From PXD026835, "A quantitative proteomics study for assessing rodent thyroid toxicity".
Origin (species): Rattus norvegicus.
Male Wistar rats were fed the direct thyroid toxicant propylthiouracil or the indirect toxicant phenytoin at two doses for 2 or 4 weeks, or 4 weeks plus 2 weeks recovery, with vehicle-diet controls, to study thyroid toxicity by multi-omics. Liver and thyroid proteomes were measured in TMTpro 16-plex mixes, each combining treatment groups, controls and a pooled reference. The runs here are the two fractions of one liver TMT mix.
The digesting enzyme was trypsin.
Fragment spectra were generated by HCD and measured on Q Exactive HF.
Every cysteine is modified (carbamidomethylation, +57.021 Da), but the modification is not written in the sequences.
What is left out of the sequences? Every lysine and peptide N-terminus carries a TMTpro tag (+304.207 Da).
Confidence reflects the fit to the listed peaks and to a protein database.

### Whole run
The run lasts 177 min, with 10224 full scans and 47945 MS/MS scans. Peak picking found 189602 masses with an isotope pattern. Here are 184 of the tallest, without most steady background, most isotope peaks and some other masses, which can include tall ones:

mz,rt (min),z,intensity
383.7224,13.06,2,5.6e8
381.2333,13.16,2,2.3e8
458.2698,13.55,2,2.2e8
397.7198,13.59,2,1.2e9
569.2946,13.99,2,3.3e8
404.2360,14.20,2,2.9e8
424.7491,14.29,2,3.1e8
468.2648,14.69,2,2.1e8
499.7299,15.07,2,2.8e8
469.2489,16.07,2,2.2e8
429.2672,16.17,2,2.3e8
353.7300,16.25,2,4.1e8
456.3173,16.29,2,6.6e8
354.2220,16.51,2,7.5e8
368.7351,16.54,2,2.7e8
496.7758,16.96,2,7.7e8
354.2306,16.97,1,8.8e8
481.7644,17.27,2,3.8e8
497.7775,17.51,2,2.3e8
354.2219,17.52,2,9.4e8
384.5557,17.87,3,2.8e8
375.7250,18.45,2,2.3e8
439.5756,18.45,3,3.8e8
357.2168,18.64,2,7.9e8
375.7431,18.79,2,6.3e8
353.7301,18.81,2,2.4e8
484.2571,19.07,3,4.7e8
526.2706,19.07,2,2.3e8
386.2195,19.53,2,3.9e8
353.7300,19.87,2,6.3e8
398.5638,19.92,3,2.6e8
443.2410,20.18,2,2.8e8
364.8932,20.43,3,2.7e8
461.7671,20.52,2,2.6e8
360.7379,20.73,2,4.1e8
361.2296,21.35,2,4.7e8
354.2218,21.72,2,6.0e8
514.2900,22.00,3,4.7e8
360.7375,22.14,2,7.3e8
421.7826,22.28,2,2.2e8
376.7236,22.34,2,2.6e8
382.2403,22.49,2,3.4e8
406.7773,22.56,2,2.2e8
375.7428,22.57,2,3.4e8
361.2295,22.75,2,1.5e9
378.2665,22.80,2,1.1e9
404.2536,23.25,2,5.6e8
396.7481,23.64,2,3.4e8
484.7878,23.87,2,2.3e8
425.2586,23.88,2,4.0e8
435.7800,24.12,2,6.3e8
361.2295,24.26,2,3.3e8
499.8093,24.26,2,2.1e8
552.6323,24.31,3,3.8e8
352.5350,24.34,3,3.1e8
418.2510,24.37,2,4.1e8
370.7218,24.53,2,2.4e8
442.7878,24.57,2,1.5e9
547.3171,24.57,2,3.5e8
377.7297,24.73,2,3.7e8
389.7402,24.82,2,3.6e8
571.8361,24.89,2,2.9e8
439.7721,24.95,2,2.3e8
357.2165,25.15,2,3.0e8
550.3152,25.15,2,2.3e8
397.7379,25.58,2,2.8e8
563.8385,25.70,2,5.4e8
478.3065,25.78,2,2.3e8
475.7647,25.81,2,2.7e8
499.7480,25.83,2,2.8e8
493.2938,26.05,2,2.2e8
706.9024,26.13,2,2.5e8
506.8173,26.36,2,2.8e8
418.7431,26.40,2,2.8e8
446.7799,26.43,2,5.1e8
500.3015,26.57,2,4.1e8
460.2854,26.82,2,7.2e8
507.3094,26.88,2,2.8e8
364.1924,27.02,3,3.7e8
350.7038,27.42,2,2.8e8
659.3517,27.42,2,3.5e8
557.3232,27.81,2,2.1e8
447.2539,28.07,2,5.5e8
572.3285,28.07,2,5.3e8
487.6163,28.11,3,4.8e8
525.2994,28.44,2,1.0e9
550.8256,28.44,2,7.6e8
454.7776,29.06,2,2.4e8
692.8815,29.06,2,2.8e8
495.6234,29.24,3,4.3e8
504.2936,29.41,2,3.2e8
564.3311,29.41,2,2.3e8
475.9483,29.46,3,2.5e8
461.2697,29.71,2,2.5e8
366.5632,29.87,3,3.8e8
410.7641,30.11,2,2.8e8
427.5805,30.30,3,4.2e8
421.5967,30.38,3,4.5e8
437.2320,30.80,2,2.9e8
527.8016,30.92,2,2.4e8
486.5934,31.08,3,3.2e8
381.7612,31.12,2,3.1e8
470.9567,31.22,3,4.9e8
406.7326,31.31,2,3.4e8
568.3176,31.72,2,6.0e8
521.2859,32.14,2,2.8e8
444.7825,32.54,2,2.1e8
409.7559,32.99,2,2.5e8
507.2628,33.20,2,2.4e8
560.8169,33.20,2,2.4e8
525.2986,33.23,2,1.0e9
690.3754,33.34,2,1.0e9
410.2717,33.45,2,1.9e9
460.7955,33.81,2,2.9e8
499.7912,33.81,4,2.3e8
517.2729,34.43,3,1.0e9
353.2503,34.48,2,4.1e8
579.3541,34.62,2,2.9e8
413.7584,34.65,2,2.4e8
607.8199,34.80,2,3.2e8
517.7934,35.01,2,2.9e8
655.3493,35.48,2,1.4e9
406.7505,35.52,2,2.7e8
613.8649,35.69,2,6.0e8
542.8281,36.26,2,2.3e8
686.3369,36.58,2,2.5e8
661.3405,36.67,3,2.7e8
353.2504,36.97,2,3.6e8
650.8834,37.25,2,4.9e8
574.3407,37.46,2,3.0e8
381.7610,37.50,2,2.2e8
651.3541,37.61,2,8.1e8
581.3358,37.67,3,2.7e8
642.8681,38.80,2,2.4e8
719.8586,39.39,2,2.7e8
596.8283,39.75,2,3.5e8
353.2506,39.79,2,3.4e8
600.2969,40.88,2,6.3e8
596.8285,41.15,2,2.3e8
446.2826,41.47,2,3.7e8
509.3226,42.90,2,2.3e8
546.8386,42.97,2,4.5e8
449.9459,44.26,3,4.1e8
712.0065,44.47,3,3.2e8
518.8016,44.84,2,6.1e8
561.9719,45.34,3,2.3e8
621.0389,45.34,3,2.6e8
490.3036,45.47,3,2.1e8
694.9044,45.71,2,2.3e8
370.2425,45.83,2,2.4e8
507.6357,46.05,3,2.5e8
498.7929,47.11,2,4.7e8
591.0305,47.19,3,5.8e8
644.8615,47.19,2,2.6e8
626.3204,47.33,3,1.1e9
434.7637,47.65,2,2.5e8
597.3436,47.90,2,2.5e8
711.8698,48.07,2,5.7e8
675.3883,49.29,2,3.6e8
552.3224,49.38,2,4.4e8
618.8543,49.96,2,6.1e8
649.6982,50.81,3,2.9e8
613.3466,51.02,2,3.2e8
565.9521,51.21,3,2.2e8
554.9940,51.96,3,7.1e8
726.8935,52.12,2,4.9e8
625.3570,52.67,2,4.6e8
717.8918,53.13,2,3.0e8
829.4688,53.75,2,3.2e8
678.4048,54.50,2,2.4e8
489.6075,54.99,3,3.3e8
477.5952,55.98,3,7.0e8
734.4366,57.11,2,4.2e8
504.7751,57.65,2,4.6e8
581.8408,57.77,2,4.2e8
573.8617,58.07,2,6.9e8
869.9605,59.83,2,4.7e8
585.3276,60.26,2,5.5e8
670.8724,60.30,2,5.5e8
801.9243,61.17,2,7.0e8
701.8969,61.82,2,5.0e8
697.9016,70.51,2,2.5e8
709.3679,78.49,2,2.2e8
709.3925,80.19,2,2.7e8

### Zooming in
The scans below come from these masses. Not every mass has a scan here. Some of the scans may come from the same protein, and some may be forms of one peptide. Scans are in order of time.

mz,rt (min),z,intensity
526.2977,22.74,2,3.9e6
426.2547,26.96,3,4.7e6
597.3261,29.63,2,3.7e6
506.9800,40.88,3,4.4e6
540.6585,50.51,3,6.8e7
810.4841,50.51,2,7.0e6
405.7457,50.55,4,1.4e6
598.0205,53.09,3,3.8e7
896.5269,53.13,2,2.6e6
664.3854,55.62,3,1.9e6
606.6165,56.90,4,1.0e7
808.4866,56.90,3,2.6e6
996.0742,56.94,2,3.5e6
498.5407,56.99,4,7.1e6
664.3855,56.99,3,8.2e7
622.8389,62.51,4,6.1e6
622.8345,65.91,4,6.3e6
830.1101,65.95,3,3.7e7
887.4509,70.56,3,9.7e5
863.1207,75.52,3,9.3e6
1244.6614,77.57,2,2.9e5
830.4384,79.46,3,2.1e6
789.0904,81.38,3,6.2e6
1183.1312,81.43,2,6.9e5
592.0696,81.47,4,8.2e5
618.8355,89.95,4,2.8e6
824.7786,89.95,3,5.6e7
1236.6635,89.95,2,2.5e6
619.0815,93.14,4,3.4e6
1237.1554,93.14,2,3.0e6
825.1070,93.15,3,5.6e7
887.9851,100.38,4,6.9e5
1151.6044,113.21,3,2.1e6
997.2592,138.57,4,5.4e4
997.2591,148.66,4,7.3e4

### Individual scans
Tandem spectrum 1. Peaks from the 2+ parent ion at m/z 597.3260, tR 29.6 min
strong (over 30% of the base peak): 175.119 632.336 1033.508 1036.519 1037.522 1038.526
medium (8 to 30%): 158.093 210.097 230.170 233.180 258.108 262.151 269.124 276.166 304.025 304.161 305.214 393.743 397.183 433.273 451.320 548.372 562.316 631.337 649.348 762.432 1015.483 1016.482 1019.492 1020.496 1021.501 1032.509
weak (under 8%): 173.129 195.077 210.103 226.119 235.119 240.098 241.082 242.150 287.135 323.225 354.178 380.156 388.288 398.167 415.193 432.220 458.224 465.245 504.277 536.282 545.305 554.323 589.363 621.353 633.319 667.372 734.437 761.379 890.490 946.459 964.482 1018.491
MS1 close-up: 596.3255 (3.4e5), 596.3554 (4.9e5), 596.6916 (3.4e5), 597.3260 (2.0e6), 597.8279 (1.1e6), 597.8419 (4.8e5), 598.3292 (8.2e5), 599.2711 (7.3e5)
Sequence: QESLQER (prob. 99%)
Annotation:
  175.12 y(1)
  304.16 y(2)
  432.22 y(3)
  545.31 y(4)
  632.34 y(5)
  761.38 y(6)
  433.27 b(1)
  562.32 b(2)
  649.35 b(3)
  762.43 b(4)
  890.49 b(5)
  158.09 y(1)-NH3
  287.14 y(2)-NH3
  415.19 y(3)-NH3
  631.34 b(3)-H2O
  621.35 a(3)
  734.44 a(4)
  458.22 internal-ESLQ
  305.21 cleaved tag

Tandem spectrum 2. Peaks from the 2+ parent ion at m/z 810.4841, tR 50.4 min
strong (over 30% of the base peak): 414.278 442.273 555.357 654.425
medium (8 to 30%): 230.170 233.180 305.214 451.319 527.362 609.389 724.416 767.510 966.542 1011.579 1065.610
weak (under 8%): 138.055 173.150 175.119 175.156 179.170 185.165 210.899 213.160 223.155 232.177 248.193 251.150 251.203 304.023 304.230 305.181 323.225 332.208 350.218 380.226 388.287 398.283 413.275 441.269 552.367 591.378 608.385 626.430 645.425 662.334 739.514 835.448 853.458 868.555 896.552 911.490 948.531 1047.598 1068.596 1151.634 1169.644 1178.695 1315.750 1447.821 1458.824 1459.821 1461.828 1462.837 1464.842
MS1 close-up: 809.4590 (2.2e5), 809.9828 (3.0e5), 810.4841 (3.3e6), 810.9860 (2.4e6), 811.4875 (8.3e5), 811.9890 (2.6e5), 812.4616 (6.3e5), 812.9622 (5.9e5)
Sequence: HIVLEDGTK (prob. 99%)
Annotation:
  451.32 y(1)
  552.37 y(2)
  609.39 y(3)
  724.42 y(4)
  853.46 y(5)
  966.54 y(6)
  1065.61 y(7)
  1178.70 y(8)
  442.27 b(1)
  555.36 b(2)
  654.43 b(3)
  767.51 b(4)
  896.55 b(5)
  1011.58 b(6)
  1068.60 b(7)
  1169.64 b(8)
  591.38 y(3)-H2O
  835.45 y(5)-H2O
  948.53 y(6)-H2O
  1047.60 y(7)-H2O
  1151.63 b(8)-H2O
  414.28 a(1)
  527.36 a(2)
  626.43 a(3)
  739.51 a(4)
  868.56 a(5)
  185.17 internal-IV-CO
  213.16 internal-IV
  305.21 cleaved tag

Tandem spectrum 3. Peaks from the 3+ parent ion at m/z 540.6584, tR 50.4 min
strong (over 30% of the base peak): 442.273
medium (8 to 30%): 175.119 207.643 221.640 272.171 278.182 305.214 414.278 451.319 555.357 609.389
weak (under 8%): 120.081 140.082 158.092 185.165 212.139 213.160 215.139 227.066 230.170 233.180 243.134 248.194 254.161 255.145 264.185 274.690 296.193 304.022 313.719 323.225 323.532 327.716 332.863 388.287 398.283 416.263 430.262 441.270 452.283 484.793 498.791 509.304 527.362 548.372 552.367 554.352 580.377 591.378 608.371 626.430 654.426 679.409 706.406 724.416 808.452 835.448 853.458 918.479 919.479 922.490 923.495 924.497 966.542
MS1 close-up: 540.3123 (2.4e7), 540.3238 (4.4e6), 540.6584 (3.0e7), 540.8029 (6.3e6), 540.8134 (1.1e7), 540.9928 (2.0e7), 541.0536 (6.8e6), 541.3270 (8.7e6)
Same neutral mass as scan 2, in a different charge state and at about the same time. Shared peaks include scan 2's b(2), b(3), y(1), y(2), y(3), y(4), y(5) and y(6).
Sequence: HIVLEDGTK (prob. 99%)
Annotation:
  451.32 y(1)
  552.37 y(2)
  609.39 y(3)
  724.42 y(4)
  853.46 y(5)
  966.54 y(6)
  442.27 b(1)
  221.64 b(1)++
  555.36 b(2)
  278.18 b(2)++
  654.43 b(3)
  327.72 b(3)++
  591.38 y(3)-H2O
  296.19 y(3)-H2O++
  706.41 y(4)-H2O
  835.45 y(5)-H2O
  414.28 a(1)
  527.36 a(2)
  626.43 a(3)
  185.17 internal-IV-CO
  213.16 internal-IV
  215.14 internal-LE-CO
  243.13 internal-LE
  305.21 cleaved tag

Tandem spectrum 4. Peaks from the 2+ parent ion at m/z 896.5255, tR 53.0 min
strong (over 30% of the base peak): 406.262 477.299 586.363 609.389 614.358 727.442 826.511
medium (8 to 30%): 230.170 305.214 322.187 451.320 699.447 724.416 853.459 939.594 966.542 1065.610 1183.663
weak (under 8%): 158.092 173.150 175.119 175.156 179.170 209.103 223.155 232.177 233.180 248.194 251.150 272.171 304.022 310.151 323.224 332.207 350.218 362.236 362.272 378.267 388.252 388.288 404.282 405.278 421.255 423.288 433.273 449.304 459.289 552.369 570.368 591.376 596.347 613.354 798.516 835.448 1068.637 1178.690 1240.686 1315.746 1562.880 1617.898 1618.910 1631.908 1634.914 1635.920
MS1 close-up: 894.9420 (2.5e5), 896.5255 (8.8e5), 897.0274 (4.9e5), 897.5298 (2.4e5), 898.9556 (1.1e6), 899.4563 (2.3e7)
Relative to scan 2, the neutral mass is about 172.08 Da heavier. Recurring here: scan 2's y(1), y(2), y(3), y(4), y(5), y(6), y(7) and y(8). Moved by the same mass: scan 2's b(1) to 614.36 (b(3) here), b(2) to 727.44 (b(4) here), b(3) to 826.51 (b(5) here), b(4) to 939.59 (b(6) here), b(5) to 1068.64 (b(7) here).
Sequence: TAHIVLEDGTK (prob. 99%)
Annotation:
  451.32 y(1)
  552.37 y(2)
  609.39 y(3)
  724.42 y(4)
  853.46 y(5)
  966.54 y(6)
  1065.61 y(7)
  1178.69 y(8)
  1315.75 y(9)
  406.26 b(1)
  477.30 b(2)
  614.36 b(3)
  727.44 b(4)
  826.51 b(5)
  939.59 b(6)
  1068.64 b(7)
  1183.66 b(8)
  1240.69 b(9)
  591.38 y(3)-H2O
  835.45 y(5)-H2O
  459.29 b(2)-H2O
  596.35 b(3)-H2O
  378.27 a(1)
  449.30 a(2)
  586.36 a(3)
  699.45 a(4)
  798.52 a(5)
  209.10 internal-AH
  223.16 internal-HI-CO
  251.15 internal-HI
  322.19 internal-AHI
  350.22 internal-HIV
  421.26 internal-AHIV
  305.21 cleaved tag

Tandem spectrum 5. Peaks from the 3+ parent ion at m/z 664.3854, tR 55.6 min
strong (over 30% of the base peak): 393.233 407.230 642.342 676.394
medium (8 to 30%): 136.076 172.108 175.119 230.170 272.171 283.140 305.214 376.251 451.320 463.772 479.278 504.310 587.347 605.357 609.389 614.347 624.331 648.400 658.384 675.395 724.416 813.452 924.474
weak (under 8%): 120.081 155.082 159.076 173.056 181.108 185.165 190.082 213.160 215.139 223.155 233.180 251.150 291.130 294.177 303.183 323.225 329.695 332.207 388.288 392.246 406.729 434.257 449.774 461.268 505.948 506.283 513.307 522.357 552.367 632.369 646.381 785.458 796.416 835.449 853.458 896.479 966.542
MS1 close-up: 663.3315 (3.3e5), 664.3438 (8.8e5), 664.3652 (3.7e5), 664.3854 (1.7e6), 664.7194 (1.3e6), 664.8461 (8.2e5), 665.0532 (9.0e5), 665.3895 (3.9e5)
Against scan 4, this peptide measures about 199.10 Da heavier. The peaks in common include scan 4's y(1), y(2), y(3), y(4), y(5) and y(6). Moved by the same mass: that scan's b(1) to 605.36 (b(3) here), b(2) to 676.39 (b(4) here), b(3) to 813.45 (b(5) here).
Sequence: AQTAHIVLEDGTK (prob. 99%)
Annotation:
  451.32 y(1)
  552.37 y(2)
  609.39 y(3)
  724.42 y(4)
  853.46 y(5)
  966.54 y(6)
  658.38 y(9)++
  376.25 b(1)
  504.31 b(2)
  605.36 b(3)
  676.39 b(4)
  813.45 b(5)
  407.23 b(5)++
  463.77 b(6)++
  513.31 b(7)++
  835.45 y(5)-H2O
  587.35 b(3)-H2O
  648.40 a(4)
  785.46 a(5)
  159.08 internal-GT
  173.06 internal-DG
  185.17 internal-IV-CO
  213.16 internal-IV
  223.16 internal-HI-CO
  251.15 internal-HI
  305.21 cleaved tag

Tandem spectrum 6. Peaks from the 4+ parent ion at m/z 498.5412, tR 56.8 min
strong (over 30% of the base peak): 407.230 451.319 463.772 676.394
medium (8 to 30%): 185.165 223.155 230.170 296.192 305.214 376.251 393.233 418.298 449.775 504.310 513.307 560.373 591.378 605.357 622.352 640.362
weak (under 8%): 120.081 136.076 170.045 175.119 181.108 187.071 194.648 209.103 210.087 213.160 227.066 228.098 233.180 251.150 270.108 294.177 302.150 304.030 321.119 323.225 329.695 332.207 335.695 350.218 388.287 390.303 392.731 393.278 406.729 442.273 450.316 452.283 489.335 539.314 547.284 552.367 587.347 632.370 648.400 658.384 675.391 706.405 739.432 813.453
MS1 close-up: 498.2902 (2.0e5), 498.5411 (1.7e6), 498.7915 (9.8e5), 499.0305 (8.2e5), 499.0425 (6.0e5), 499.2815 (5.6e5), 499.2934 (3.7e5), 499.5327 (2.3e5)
The same neutral mass as scan 5, in a different charge state. Shared peaks include scan 5's b(4), b(5), b(5)++, b(6)++, b(7)++, y(1), y(2) and y(9)++.
Sequence: AQTAHIVLEDGTK (prob. 99%)
Annotation:
  451.32 y(1)
  552.37 y(2)
  658.38 y(9)++
  376.25 b(1)
  504.31 b(2)
  605.36 b(3)
  676.39 b(4)
  813.45 b(5)
  407.23 b(5)++
  463.77 b(6)++
  513.31 b(7)++
  591.38 y(3)-H2O
  296.19 y(3)-H2O++
  706.41 y(4)-H2O
  587.35 b(3)-H2O
  648.40 a(4)
  181.11 internal-AH-CO
  185.17 internal-IV-CO
  209.10 internal-AH
  213.16 internal-IV
  223.16 internal-HI-CO
  251.15 internal-HI
  350.22 internal-HIV
  305.21 cleaved tag

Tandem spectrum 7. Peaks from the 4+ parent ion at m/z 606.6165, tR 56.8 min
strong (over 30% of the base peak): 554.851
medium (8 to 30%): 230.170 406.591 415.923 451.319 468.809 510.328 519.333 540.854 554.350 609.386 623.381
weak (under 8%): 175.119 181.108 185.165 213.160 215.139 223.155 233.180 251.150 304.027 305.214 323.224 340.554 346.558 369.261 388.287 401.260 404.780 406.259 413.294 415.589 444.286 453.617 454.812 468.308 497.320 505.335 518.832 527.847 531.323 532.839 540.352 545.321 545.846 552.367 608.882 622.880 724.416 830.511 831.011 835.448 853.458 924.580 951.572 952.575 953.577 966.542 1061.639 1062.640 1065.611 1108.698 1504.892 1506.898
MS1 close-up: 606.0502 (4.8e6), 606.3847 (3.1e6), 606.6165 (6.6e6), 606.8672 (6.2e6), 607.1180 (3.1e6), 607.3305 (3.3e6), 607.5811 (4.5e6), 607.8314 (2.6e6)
Against scan 6, this peptide measures about 432.30 Da heavier. Recurring here: that scan's y(1) and y(2). Moved by the same mass, divided by the ion's charge: that scan's b(4) to 1108.70 (b(5) here), b(5)++ to 623.38 (b(6)++ here).
Sequence: KAQTAHIVLEDGTK (prob. 99%)
Annotation:
  451.32 y(1)
  552.37 y(2)
  609.39 y(3)
  724.42 y(4)
  853.46 y(5)
  966.54 y(6)
  1065.61 y(7)
  369.26 b(1)++
  404.78 b(2)++
  468.81 b(3)++
  519.33 b(4)++
  1108.70 b(5)
  554.85 b(5)++
  623.38 b(6)++
  415.92 b(6)+++
  453.62 b(7)+++
  835.45 y(5)-H2O
  510.33 b(4)-H2O++
  545.85 b(5)-H2O++
  185.17 internal-IV-CO
  213.16 internal-IV
  223.16 internal-HI-CO
  251.15 internal-HI
  305.21 cleaved tag

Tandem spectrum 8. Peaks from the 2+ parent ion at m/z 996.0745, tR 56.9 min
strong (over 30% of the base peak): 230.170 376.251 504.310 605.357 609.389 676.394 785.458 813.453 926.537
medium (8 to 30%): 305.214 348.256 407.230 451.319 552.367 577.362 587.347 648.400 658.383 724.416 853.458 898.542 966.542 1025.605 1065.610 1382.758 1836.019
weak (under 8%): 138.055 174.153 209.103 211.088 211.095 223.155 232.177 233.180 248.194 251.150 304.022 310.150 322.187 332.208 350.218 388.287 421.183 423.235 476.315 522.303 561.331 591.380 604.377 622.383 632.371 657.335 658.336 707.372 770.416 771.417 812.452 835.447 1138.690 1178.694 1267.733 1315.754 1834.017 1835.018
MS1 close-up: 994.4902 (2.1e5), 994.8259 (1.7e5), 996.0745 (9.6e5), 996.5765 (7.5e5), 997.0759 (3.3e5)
Same neutral mass as scan 5, in a different charge state. The peaks in common include that scan's b(5), y(1), y(2), y(3), y(4), y(5), y(6) and y(9)++.
Sequence: AQTAHIVLEDGTK (prob. 99%)
Annotation:
  451.32 y(1)
  552.37 y(2)
  609.39 y(3)
  724.42 y(4)
  853.46 y(5)
  966.54 y(6)
  1065.61 y(7)
  1178.69 y(8)
  1315.75 y(9)
  658.38 y(9)++
  376.25 b(1)
  504.31 b(2)
  605.36 b(3)
  676.39 b(4)
  813.45 b(5)
  926.54 b(6)
  1025.61 b(7)
  1138.69 b(8)
  1267.73 b(9)
  1382.76 b(10)
  591.38 y(3)-H2O
  835.45 y(5)-H2O
  587.35 b(3)-H2O
  561.33 b(8)-NH3++
  348.26 a(1)
  476.32 a(2)
  577.36 a(3)
  648.40 a(4)
  785.46 a(5)
  898.54 a(6)
  209.10 internal-AH
  223.16 internal-HI-CO
  251.15 internal-HI
  310.15 internal-TAH
  322.19 internal-AHI
  350.22 internal-HIV
  423.24 internal-TAHI
  305.21 cleaved tag

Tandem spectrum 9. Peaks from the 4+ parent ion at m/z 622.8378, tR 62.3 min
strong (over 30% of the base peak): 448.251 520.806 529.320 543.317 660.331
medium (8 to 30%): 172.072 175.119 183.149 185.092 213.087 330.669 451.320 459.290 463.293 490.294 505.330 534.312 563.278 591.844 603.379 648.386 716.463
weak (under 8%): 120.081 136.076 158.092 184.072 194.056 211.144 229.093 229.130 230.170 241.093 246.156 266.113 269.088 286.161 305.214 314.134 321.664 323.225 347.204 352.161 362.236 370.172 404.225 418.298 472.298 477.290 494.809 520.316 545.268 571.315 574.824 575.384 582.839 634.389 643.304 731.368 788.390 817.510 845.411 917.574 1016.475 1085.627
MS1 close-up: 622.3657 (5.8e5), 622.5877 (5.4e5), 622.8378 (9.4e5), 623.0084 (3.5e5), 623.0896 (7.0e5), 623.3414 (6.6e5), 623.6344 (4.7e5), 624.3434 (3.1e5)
Sequence: GQILTM[Oxidation]ANPIIGNGGAPDTTAR (prob. 90%)
Annotation:
  175.12 y(1)
  246.16 y(2)
  347.20 y(3)
  448.25 y(4)
  563.28 y(5)
  660.33 y(6)
  330.67 y(6)++
  731.37 y(7)
  788.39 y(8)
  845.41 y(9)
  1016.48 y(11)
  362.24 b(1)
  490.29 b(2)
  603.38 b(3)
  716.46 b(4)
  817.51 b(5)
  158.09 y(1)-NH3
  229.13 y(2)-NH3
  545.27 y(5)-H2O
  643.30 y(6)-NH3
  321.66 y(6)-H2O++
  1085.63 b(8)-CH4SO
  575.38 a(3)
  229.09 internal-GNG
  314.13 internal-PDT
  305.21 cleaved tag

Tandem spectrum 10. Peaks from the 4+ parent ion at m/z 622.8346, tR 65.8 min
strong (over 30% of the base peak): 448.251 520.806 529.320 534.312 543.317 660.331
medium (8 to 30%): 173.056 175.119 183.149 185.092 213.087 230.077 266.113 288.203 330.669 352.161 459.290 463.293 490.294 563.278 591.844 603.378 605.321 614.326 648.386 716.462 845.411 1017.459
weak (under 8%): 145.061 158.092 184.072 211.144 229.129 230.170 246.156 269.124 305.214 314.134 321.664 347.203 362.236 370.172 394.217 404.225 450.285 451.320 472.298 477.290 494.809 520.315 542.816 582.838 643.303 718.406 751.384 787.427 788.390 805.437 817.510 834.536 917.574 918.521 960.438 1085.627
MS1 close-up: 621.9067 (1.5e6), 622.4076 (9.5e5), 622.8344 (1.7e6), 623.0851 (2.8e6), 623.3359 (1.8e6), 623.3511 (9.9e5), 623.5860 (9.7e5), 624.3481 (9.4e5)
The same precursor as scan 9, but 3 min later. Recurring here: scan 9's y(2), y(3), y(4), y(5), y(6), y(6)++, y(8) and y(9).
Sequence: GQILTM[Oxidation]ANPIIGNGGAPDTTAR (prob. 99%)
Annotation:
  175.12 y(1)
  246.16 y(2)
  347.20 y(3)
  448.25 y(4)
  563.28 y(5)
  660.33 y(6)
  330.67 y(6)++
  788.39 y(8)
  845.41 y(9)
  362.24 b(1)
  490.29 b(2)
  603.38 b(3)
  716.46 b(4)
  817.51 b(5)
  158.09 y(1)-NH3
  229.13 y(2)-NH3
  643.30 y(6)-NH3
  321.66 y(6)-H2O++
  1085.63 b(8)-CH4SO
  314.13 internal-PDT
  305.21 cleaved tag
Likely also present: GENLSLVVHGPGDIR, 3+, precursor 623.02. Ions: y(2) 288.20, b(3) 605.32, y(6) 614.33, b(4) 718.41, y(7) 751.38, b(5) 805.44, b(6) 918.52

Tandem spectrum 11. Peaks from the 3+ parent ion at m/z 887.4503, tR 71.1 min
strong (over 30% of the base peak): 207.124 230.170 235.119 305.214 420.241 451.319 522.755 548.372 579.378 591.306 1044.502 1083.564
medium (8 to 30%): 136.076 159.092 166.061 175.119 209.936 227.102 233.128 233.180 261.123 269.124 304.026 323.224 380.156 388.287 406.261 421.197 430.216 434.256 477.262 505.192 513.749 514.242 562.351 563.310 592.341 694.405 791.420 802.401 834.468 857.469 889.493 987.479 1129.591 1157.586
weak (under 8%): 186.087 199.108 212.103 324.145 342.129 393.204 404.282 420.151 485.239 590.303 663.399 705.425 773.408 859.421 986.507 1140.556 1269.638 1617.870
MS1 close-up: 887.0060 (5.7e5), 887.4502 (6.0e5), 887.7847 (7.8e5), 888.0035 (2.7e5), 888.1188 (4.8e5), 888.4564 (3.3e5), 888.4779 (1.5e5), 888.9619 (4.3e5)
Sequence: NGNPNGEGLPHWPEYDQK (prob. 99%)
Annotation:
  451.32 y(1)
  579.38 y(2)
  694.41 y(3)
  857.47 y(4)
  986.51 y(5)
  1083.56 y(6)
  1269.64 y(7)
  987.48 b(7)
  1044.50 b(8)
  1157.59 b(9)
  562.35 y(2)-NH3
  1140.56 b(9)-NH3
  1129.59 a(9)
  269.12 internal-GNP
  421.20 internal-PHW
  505.19 internal-PEYD
  136.08 Y immonium
  159.09 W immonium
  305.21 cleaved tag

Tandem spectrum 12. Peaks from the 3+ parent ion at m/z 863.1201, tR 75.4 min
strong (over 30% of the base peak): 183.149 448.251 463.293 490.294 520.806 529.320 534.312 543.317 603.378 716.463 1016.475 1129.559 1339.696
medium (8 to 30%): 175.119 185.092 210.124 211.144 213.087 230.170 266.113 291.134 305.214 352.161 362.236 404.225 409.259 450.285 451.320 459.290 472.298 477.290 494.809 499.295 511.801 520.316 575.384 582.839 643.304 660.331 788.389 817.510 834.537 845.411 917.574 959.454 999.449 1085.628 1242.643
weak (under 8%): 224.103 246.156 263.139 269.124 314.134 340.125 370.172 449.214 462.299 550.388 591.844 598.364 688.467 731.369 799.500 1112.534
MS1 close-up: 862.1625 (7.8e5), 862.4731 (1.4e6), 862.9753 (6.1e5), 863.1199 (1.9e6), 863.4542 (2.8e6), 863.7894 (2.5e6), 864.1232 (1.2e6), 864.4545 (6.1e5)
Relative to scan 9, this peptide measures about 99.02 Da heavier. Recurring here: scan 9's b(1), b(2), b(3), b(4) and b(5).
Sequence: GQILTMANPIIGNGGAPDTTARD (prob. 50%); alternatively GQILTMANPIIGNGGADPTTARD (prob. 10%)
These differ by one swap of neighbours.
Annotation (best match):
  362.24 b(1)
  490.29 b(2)
  603.38 b(3)
  716.46 b(4)
  817.51 b(5)
  799.50 b(5)-H2O
  462.30 a(2)
  575.38 a(3)
  688.47 a(4)
  314.13 internal-PDT
  305.21 cleaved tag

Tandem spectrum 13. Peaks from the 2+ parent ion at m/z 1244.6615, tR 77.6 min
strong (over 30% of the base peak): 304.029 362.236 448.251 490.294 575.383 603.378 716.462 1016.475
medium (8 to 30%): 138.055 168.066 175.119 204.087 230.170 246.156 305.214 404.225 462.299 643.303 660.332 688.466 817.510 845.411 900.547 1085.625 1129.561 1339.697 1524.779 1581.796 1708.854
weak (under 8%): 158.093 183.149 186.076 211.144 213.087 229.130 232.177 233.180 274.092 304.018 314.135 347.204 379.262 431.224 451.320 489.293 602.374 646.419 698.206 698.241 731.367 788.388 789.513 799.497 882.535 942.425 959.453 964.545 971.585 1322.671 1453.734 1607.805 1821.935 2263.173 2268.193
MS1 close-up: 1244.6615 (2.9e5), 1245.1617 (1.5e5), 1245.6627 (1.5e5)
The same neutral mass as scan 10, in a different charge state, but 12 min later. The peaks in common include scan 10's b(5), y(1), y(2), y(3), y(4), y(6), y(8) and y(9).
Sequence: GQILTM[Oxidation]ANPIIGNGGAPDTTAR (prob. 99%)
Annotation:
  175.12 y(1)
  246.16 y(2)
  347.20 y(3)
  448.25 y(4)
  660.33 y(6)
  731.37 y(7)
  788.39 y(8)
  845.41 y(9)
  959.45 y(10)
  1016.48 y(11)
  1129.56 y(12)
  1339.70 y(14)
  1453.73 y(15)
  1524.78 y(16)
  362.24 b(1)
  490.29 b(2)
  603.38 b(3)
  716.46 b(4)
  817.51 b(5)
  964.55 b(6)
  158.09 y(1)-NH3
  229.13 y(2)-NH3
  431.22 y(4)-NH3
  643.30 y(6)-NH3
  942.43 y(10)-NH3
  1322.67 y(14)-NH3
  1607.81 y(17)-CH4SO
  1708.85 y(18)-CH4SO
  1821.94 y(19)-CH4SO
  799.50 b(5)-H2O
  900.55 b(6)-CH4SO
  971.59 b(7)-CH4SO
  1085.63 b(8)-CH4SO
  462.30 a(2)
  575.38 a(3)
  688.47 a(4)
  789.51 a(5)
  183.15 internal-PI-CO
  211.14 internal-PI
  213.09 internal-PD
  314.14 internal-PDT
  305.21 cleaved tag

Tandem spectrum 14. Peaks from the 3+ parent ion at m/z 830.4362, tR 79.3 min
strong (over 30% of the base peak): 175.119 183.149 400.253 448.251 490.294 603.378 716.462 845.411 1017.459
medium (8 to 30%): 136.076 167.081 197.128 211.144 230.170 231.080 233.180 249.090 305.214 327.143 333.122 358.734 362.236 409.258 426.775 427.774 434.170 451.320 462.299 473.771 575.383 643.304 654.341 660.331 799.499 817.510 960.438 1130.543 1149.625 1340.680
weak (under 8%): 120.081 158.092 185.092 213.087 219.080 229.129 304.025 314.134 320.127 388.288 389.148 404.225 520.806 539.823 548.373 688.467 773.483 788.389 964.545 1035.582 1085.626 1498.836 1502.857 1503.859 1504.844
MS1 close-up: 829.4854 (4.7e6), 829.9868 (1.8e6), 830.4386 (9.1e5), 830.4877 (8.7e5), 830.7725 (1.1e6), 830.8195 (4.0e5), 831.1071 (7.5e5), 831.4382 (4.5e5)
Relative to scan 9, this peptide measures about 0.96 Da heavier. Recurring here: scan 9's b(3), b(4), b(5), y(1), y(4), y(6), y(8) and y(9). Moved by the same mass: that scan's y(11) to 1017.46.
Sequence: GQILTM[Oxidation]ANPIIGN[Deamidated]GGAPDTTAR (prob. 99%)
Annotation:
  175.12 y(1)
  448.25 y(4)
  660.33 y(6)
  788.39 y(8)
  845.41 y(9)
  960.44 y(10)
  1017.46 y(11)
  1130.54 y(12)
  1340.68 y(14)
  362.24 b(1)
  490.29 b(2)
  603.38 b(3)
  716.46 b(4)
  817.51 b(5)
  964.55 b(6)
  1035.58 b(7)
  1149.63 b(8)
  158.09 y(1)-NH3
  229.13 y(2)-NH3
  643.30 y(6)-NH3
  799.50 b(5)-H2O
  1085.63 b(8)-CH4SO
  462.30 a(2)
  575.38 a(3)
  688.47 a(4)
  183.15 internal-PI-CO
  185.09 internal-PD-CO
  211.14 internal-PI
  213.09 internal-PD
  219.08 internal-M[Oxidation]A
  231.08 internal-TM[Oxidation]-H2O
  249.09 internal-TM[Oxidation]
  314.13 internal-PDT
  320.13 internal-TM[Oxidation]A
  333.12 internal-M[Oxidation]AN
  434.17 internal-TM[Oxidation]AN
  305.21 cleaved tag

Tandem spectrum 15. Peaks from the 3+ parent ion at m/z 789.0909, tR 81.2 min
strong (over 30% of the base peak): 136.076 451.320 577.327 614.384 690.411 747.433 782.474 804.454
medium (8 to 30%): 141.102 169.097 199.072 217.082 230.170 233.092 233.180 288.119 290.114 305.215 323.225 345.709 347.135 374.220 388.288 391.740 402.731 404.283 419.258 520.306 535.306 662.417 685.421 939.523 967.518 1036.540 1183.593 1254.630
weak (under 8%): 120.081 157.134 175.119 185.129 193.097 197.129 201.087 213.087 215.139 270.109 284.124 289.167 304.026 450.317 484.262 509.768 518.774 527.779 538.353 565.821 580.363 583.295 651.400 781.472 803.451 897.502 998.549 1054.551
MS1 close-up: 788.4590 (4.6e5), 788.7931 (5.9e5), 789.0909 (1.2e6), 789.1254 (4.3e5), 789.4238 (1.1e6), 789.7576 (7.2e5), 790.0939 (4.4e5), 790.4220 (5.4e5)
Sequence: NTGLGGYSEALTDPAYK (prob. 99%)
Annotation:
  451.32 y(1)
  614.38 y(2)
  685.42 y(3)
  782.47 y(4)
  391.74 y(4)++
  897.50 y(5)
  998.55 y(6)
  419.26 b(1)
  520.31 b(2)
  577.33 b(3)
  690.41 b(4)
  747.43 b(5)
  804.45 b(6)
  967.52 b(7)
  1054.55 b(8)
  1183.59 b(9)
  1254.63 b(10)
  1036.54 b(8)-H2O
  662.42 a(4)
  939.52 a(7)
  141.10 internal-PA-CO
  157.13 internal-AL-CO
  169.10 internal-PA
  185.13 internal-AL
  197.13 internal-LT-H2O
  199.07 internal-SE-H2O
  201.09 internal-EA
  213.09 internal-DP
  215.14 internal-LT
  217.08 internal-SE
  270.11 internal-SEA-H2O
  284.12 internal-DPA
  288.12 internal-SEA
  136.08 Y immonium
  305.22 cleaved tag

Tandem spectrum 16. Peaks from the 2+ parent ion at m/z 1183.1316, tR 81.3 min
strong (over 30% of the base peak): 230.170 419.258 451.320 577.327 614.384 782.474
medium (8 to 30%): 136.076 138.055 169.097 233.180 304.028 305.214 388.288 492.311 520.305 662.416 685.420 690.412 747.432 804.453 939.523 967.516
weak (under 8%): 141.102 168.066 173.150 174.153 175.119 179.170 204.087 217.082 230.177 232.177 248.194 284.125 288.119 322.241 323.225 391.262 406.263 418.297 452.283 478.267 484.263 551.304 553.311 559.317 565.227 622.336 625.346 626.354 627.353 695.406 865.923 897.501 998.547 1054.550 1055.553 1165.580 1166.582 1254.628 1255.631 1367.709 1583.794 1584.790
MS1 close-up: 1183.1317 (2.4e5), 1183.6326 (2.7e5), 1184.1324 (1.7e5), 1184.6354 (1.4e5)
Same neutral mass as scan 15, in a different charge state and at about the same time. The peaks in common include that scan's b(8), b(10), y(1), y(2), y(3), y(4), y(5) and y(6).
Sequence: NTGLGGYSEALTDPAYK (prob. 99%)
Annotation:
  451.32 y(1)
  614.38 y(2)
  685.42 y(3)
  782.47 y(4)
  897.50 y(5)
  998.55 y(6)
  419.26 b(1)
  520.31 b(2)
  577.33 b(3)
  690.41 b(4)
  747.43 b(5)
  804.45 b(6)
  967.52 b(7)
  1054.55 b(8)
  1254.63 b(10)
  1367.71 b(11)
  1583.79 b(13)
  559.32 b(3)-H2O
  1165.58 b(9)-H2O
  391.26 a(1)
  492.31 a(2)
  662.42 a(4)
  939.52 a(7)
  141.10 internal-PA-CO
  169.10 internal-PA
  217.08 internal-SE
  284.13 internal-DPA
  288.12 internal-SEA
  136.08 Y immonium
  305.21 cleaved tag
  1166.58 b(9)-H2O 13C
  1255.63 b(10) 13C
  1584.79 b(13) 13C

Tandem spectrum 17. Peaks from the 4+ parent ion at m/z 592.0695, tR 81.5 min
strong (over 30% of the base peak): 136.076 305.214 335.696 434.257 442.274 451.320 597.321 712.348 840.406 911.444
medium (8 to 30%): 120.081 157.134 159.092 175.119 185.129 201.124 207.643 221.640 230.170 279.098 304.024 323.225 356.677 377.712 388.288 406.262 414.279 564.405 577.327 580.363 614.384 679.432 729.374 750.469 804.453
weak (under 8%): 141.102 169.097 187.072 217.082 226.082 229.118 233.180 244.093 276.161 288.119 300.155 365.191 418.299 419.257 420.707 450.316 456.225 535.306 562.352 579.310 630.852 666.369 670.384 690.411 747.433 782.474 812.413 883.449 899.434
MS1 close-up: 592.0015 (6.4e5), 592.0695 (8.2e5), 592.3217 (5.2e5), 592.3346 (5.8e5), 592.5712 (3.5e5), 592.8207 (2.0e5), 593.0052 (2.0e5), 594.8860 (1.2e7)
The same neutral mass as scan 16, in a different charge state and at about the same time. Shared peaks include that scan's b(1), b(3), b(4), b(5), b(6), y(1), y(2) and y(4).
Sequence: NTGLGGYSEALTDPAYK (prob. 99%)
Annotation:
  451.32 y(1)
  614.38 y(2)
  782.47 y(4)
  419.26 b(1)
  577.33 b(3)
  690.41 b(4)
  747.43 b(5)
  804.45 b(6)
  288.12 internal-SEA
  136.08 Y immonium
  305.21 cleaved tag

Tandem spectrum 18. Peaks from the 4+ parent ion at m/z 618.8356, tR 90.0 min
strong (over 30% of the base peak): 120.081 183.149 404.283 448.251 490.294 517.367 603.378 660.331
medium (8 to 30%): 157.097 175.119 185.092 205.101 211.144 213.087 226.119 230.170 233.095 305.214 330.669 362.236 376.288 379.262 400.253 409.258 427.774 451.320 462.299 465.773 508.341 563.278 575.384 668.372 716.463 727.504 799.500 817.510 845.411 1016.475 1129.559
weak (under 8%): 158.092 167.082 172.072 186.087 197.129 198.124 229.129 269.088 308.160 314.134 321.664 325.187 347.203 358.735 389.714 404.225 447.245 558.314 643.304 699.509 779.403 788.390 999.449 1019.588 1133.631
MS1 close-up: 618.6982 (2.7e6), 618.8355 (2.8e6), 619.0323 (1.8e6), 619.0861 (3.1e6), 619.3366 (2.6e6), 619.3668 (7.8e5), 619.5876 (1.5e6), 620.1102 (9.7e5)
Against scan 13, this peptide measures about 16.00 Da lighter. Shared peaks include that scan's y(1), y(3), y(4), y(6), y(8), y(9), y(11) and y(12).
Sequence: GQILTMANPIIGNGGAPDTTAR (prob. 99%)
Annotation:
  175.12 y(1)
  347.20 y(3)
  448.25 y(4)
  563.28 y(5)
  660.33 y(6)
  330.67 y(6)++
  788.39 y(8)
  845.41 y(9)
  1016.48 y(11)
  1129.56 y(12)
  362.24 b(1)
  490.29 b(2)
  603.38 b(3)
  716.46 b(4)
  817.51 b(5)
  1019.59 b(7)
  1133.63 b(8)
  158.09 y(1)-NH3
  229.13 y(2)-NH3
  643.30 y(6)-NH3
  321.66 y(6)-H2O++
  999.45 y(11)-NH3
  799.50 b(5)-H2O
  462.30 a(2)
  575.38 a(3)
  172.07 internal-GN
  183.15 internal-PI-CO
  185.09 internal-PD-CO
  186.09 internal-AN
  205.10 internal-TM-CO
  211.14 internal-PI
  213.09 internal-PD
  226.12 internal-GAP
  233.10 internal-TM
  314.13 internal-PDT
  325.19 internal-NPI
  305.21 cleaved tag

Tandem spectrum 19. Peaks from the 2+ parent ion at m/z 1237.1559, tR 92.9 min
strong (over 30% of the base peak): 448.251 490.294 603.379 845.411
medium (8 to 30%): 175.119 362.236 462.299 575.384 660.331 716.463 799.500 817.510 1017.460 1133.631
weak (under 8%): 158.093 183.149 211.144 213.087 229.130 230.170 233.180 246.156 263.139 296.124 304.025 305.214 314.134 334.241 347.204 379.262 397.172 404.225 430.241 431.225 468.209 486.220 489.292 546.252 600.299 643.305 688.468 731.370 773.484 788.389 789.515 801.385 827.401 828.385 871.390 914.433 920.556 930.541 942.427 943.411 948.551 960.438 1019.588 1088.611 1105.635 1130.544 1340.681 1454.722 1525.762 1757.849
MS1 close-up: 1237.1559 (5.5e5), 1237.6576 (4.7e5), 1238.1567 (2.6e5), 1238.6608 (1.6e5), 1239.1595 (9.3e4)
Compared with scan 18, the neutral mass is about 0.98 Da heavier. Recurring here: scan 18's b(7), b(8), y(1), y(3), y(4), y(6), y(8) and y(9). Shifted by that mass: that scan's y(11) to 1017.46, y(12) to 1130.54.
Sequence: GQILTMANPIIGN[Deamidated]GGAPDTTAR (prob. 99%)
Annotation:
  175.12 y(1)
  246.16 y(2)
  347.20 y(3)
  448.25 y(4)
  660.33 y(6)
  731.37 y(7)
  788.39 y(8)
  845.41 y(9)
  960.44 y(10)
  1017.46 y(11)
  1130.54 y(12)
  1340.68 y(14)
  1454.72 y(15)
  1525.76 y(16)
  1757.85 y(18)
  362.24 b(1)
  490.29 b(2)
  603.38 b(3)
  716.46 b(4)
  817.51 b(5)
  948.55 b(6)
  1019.59 b(7)
  1133.63 b(8)
  158.09 y(1)-NH3
  229.13 y(2)-NH3
  430.24 y(4)-H2O
  431.23 y(4)-NH3
  546.25 y(5)-NH3
  643.31 y(6)-NH3
  827.40 y(9)-H2O
  828.39 y(9)-NH3
  942.43 y(10)-H2O
  943.41 y(10)-NH3
  799.50 b(5)-H2O
  930.54 b(6)-H2O
  334.24 a(1)
  462.30 a(2)
  575.38 a(3)
  688.47 a(4)
  789.52 a(5)
  920.56 a(6)
  1105.64 a(8)
  183.15 internal-PI-CO
  211.14 internal-PI
  213.09 internal-PD
  296.12 internal-PDT-H2O
  314.13 internal-PDT
  486.22 internal-PDTTA
  305.21 cleaved tag

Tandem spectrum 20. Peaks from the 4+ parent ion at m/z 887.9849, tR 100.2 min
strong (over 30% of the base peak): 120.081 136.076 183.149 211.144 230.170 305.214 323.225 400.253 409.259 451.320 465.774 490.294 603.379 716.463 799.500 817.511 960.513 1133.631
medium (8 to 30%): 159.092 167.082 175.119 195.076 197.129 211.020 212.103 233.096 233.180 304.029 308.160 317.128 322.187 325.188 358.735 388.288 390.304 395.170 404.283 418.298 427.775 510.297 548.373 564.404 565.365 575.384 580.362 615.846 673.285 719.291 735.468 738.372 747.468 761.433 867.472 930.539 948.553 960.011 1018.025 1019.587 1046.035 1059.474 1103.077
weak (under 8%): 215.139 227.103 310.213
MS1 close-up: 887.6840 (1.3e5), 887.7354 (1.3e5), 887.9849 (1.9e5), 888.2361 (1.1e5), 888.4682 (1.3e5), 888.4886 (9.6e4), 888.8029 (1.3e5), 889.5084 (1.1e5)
Sequence: GQILTMANPIIGN[Deamidated]GGAPDTTARDELGLNK via the M+2 peak (prob. 90%)
Annotation:
  451.32 y(1)
  565.37 y(2)
  735.47 y(4)
  761.43 y(11)++
  867.47 y(13)++
  960.01 y(16)++
  1046.04 y(18)++
  490.29 b(2)
  603.38 b(3)
  716.46 b(4)
  817.51 b(5)
  948.55 b(6)
  1019.59 b(7)
  1133.63 b(8)
  799.50 b(5)-H2O
  930.54 b(6)-H2O
  575.38 a(3)
  183.15 internal-PI-CO
  197.13 internal-LT-H2O
  211.14 internal-PI
  212.10 internal-NP
  215.14 internal-LT
  233.10 internal-TM
  317.13 internal-MAN
  325.19 internal-NPI
  305.21 cleaved tag
  960.51 y(16)++ 13C

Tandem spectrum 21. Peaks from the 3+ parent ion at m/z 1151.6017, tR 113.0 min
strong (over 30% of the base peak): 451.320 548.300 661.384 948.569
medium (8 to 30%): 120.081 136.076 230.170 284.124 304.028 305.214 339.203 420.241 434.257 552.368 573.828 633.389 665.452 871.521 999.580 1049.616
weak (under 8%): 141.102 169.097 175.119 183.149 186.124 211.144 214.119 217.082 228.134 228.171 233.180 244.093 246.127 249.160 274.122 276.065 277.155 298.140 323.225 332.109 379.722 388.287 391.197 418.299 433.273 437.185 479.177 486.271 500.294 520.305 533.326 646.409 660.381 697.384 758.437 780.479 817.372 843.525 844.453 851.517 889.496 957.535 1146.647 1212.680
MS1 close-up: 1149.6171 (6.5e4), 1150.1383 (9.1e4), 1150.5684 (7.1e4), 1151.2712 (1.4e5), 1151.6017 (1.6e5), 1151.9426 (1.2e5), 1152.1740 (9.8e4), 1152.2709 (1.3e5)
Sequence: ENIPLQFSEDCLYLNVYTPADLTK via the M+1 peak (prob. 90%)
Annotation:
  451.32 y(1)
  552.37 y(2)
  665.45 y(3)
  780.48 y(4)
  851.52 y(5)
  948.57 y(6)
  1049.62 y(7)
  1212.68 y(8)
  434.26 b(1)
  548.30 b(2)
  661.38 b(3)
  758.44 b(4)
  871.52 b(5)
  999.58 b(6)
  1146.65 b(7)
  520.31 a(2)
  633.39 a(3)
  843.53 a(5)
  141.10 internal-PA-CO
  169.10 internal-PA
  183.15 internal-IP-CO
  186.12 internal-NV-CO
  211.14 internal-IP
  214.12 internal-NV
  217.08 internal-SE
  228.13 internal-NI
  246.13 internal-CL-CO
  249.16 internal-LY-CO
  274.12 internal-CL
  276.07 internal-DC
  277.16 internal-LY
  284.12 internal-PAD
  332.11 internal-SED
  339.20 internal-PLQ
  391.20 internal-YLN
  437.19 internal-CLY
  479.18 internal-FSED
  486.27 internal-PLQF
  120.08 F immonium
  136.08 Y immonium
  305.21 cleaved tag

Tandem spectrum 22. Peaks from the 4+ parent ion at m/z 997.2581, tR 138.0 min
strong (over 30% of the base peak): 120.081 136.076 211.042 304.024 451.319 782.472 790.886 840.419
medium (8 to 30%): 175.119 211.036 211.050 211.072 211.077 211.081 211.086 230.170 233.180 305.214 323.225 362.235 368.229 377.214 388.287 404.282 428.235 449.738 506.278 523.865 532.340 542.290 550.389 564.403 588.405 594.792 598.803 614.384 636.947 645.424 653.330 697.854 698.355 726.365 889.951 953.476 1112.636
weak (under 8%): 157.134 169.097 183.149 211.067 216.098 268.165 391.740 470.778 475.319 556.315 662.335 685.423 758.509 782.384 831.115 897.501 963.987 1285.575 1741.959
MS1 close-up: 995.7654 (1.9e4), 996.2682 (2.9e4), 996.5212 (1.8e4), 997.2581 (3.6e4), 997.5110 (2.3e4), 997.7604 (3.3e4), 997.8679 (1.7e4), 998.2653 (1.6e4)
Against scan 15, this peptide measures about 1620.75 Da heavier. Recurring here: that scan's y(1), y(2), y(3), y(4), y(4)++ and y(5).
Sequence: GYSFGHPSSVAGEVVFNTGLGGYSEALTDPAYK (prob. 90%)
Annotation:
  451.32 y(1)
  614.38 y(2)
  685.42 y(3)
  782.47 y(4)
  391.74 y(4)++
  897.50 y(5)
  556.32 y(7)++
  362.24 b(1)
  953.48 b(6)
  662.34 b(10)++
  697.85 b(11)++
  726.37 b(12)++
  790.89 b(13)++
  840.42 b(14)++
  889.95 b(15)++
  653.33 b(10)-H2O++
  169.10 internal-PA
  216.10 internal-NT
  120.08 F immonium
  136.08 Y immonium
  305.21 cleaved tag
  698.36 b(11)++ 13C

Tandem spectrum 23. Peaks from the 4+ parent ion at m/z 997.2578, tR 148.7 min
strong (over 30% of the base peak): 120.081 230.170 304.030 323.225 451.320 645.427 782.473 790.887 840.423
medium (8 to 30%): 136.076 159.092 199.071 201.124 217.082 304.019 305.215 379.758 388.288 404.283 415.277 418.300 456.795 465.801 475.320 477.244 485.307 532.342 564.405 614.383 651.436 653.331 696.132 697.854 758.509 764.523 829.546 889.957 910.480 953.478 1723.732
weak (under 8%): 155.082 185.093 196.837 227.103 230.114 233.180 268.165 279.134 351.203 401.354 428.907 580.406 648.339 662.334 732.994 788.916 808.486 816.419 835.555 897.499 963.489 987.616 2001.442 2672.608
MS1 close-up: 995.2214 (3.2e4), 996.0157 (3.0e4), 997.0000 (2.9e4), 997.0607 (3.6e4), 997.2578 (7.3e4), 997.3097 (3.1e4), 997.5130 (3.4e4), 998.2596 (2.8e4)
The same precursor as scan 22, but 11 min later. The peaks in common include that scan's b(11)++, b(13)++, b(14)++, b(15)++, y(1), y(2), y(4) and y(5).
Sequence: GYSFGHPSSVAGEVVFNTGLGGYSEALTDPAYK (prob. 90%)
Annotation:
  451.32 y(1)
  614.38 y(2)
  782.47 y(4)
  897.50 y(5)
  816.42 b(5)
  953.48 b(6)
  477.24 b(6)++
  662.33 b(10)++
  697.85 b(11)++
  790.89 b(13)++
  840.42 b(14)++
  889.96 b(15)++
  963.49 b(16)++
  653.33 b(10)-H2O++
  185.09 internal-PS
  199.07 internal-SE-H2O
  217.08 internal-SE
  120.08 F immonium
  136.08 Y immonium
  305.22 cleaved tag

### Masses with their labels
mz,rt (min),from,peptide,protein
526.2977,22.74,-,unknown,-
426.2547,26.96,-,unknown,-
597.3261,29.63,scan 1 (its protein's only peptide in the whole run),QESLQER,Aup1 (rests on one peptide)
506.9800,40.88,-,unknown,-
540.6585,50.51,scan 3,HIVLEDGTK,Cps1
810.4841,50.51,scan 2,HIVLEDGTK,Cps1
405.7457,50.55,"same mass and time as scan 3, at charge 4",HIVLEDGTK,Cps1
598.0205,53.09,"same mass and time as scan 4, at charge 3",TAHIVLEDGTK,Cps1
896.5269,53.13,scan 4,TAHIVLEDGTK,Cps1
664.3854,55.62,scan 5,AQTAHIVLEDGTK,Cps1
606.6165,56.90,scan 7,KAQTAHIVLEDGTK,Cps1
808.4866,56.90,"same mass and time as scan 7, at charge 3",KAQTAHIVLEDGTK,Cps1
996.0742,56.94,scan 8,AQTAHIVLEDGTK,Cps1
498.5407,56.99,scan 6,AQTAHIVLEDGTK,Cps1
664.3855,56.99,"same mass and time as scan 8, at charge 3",AQTAHIVLEDGTK,Cps1
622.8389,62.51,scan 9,GQILTM[Oxidation]ANPIIGNGGAPDTTAR,Cps1
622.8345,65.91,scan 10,GQILTM[Oxidation]ANPIIGNGGAPDTTAR,Cps1
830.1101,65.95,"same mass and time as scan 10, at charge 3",GQILTM[Oxidation]ANPIIGNGGAPDTTAR,Cps1
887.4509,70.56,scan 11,NGNPNGEGLPHWPEYDQK,Ces1c
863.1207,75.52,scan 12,GQILTMANPIIGNGGAPDTTARD (uncertain),"Cps1, if the peptide is right"
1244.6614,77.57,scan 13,GQILTM[Oxidation]ANPIIGNGGAPDTTAR,Cps1
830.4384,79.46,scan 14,GQILTM[Oxidation]ANPIIGN[Deamidated]GGAPDTTAR,Cps1
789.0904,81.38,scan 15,NTGLGGYSEALTDPAYK,Cps1
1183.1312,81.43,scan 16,NTGLGGYSEALTDPAYK,Cps1
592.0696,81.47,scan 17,NTGLGGYSEALTDPAYK,Cps1
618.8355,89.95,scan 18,GQILTMANPIIGNGGAPDTTAR,Cps1
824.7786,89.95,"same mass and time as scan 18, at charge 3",GQILTMANPIIGNGGAPDTTAR,Cps1
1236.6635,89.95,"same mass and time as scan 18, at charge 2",GQILTMANPIIGNGGAPDTTAR,Cps1
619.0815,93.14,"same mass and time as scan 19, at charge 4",GQILTMANPIIGN[Deamidated]GGAPDTTAR,Cps1
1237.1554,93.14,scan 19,GQILTMANPIIGN[Deamidated]GGAPDTTAR,Cps1
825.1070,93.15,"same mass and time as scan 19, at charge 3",GQILTMANPIIGN[Deamidated]GGAPDTTAR,Cps1
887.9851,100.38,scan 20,GQILTMANPIIGN[Deamidated]GGAPDTTARDELGLNK via the M+2 peak,Cps1
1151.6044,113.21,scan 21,ENIPLQFSEDCLYLNVYTPADLTK via the M+1 peak,-
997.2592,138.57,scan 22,GYSFGHPSSVAGEVVFNTGLGGYSEALTDPAYK,Cps1
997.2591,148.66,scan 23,GYSFGHPSSVAGEVVFNTGLGGYSEALTDPAYK,Cps1

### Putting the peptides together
- Scans 2, 3, 4, 5, 6, 7, 8, 9, 10, 13, 14, 15, 16, 17, 18, 19, 20, 22 and 23: 8 peptides of Carbamoyl-phosphate synthase [ammonia], mitochondrial (Cps1, P07756). These scans cover residues 42-55 and 58-119 of its 1500 residues. Scan 12 may belong here too.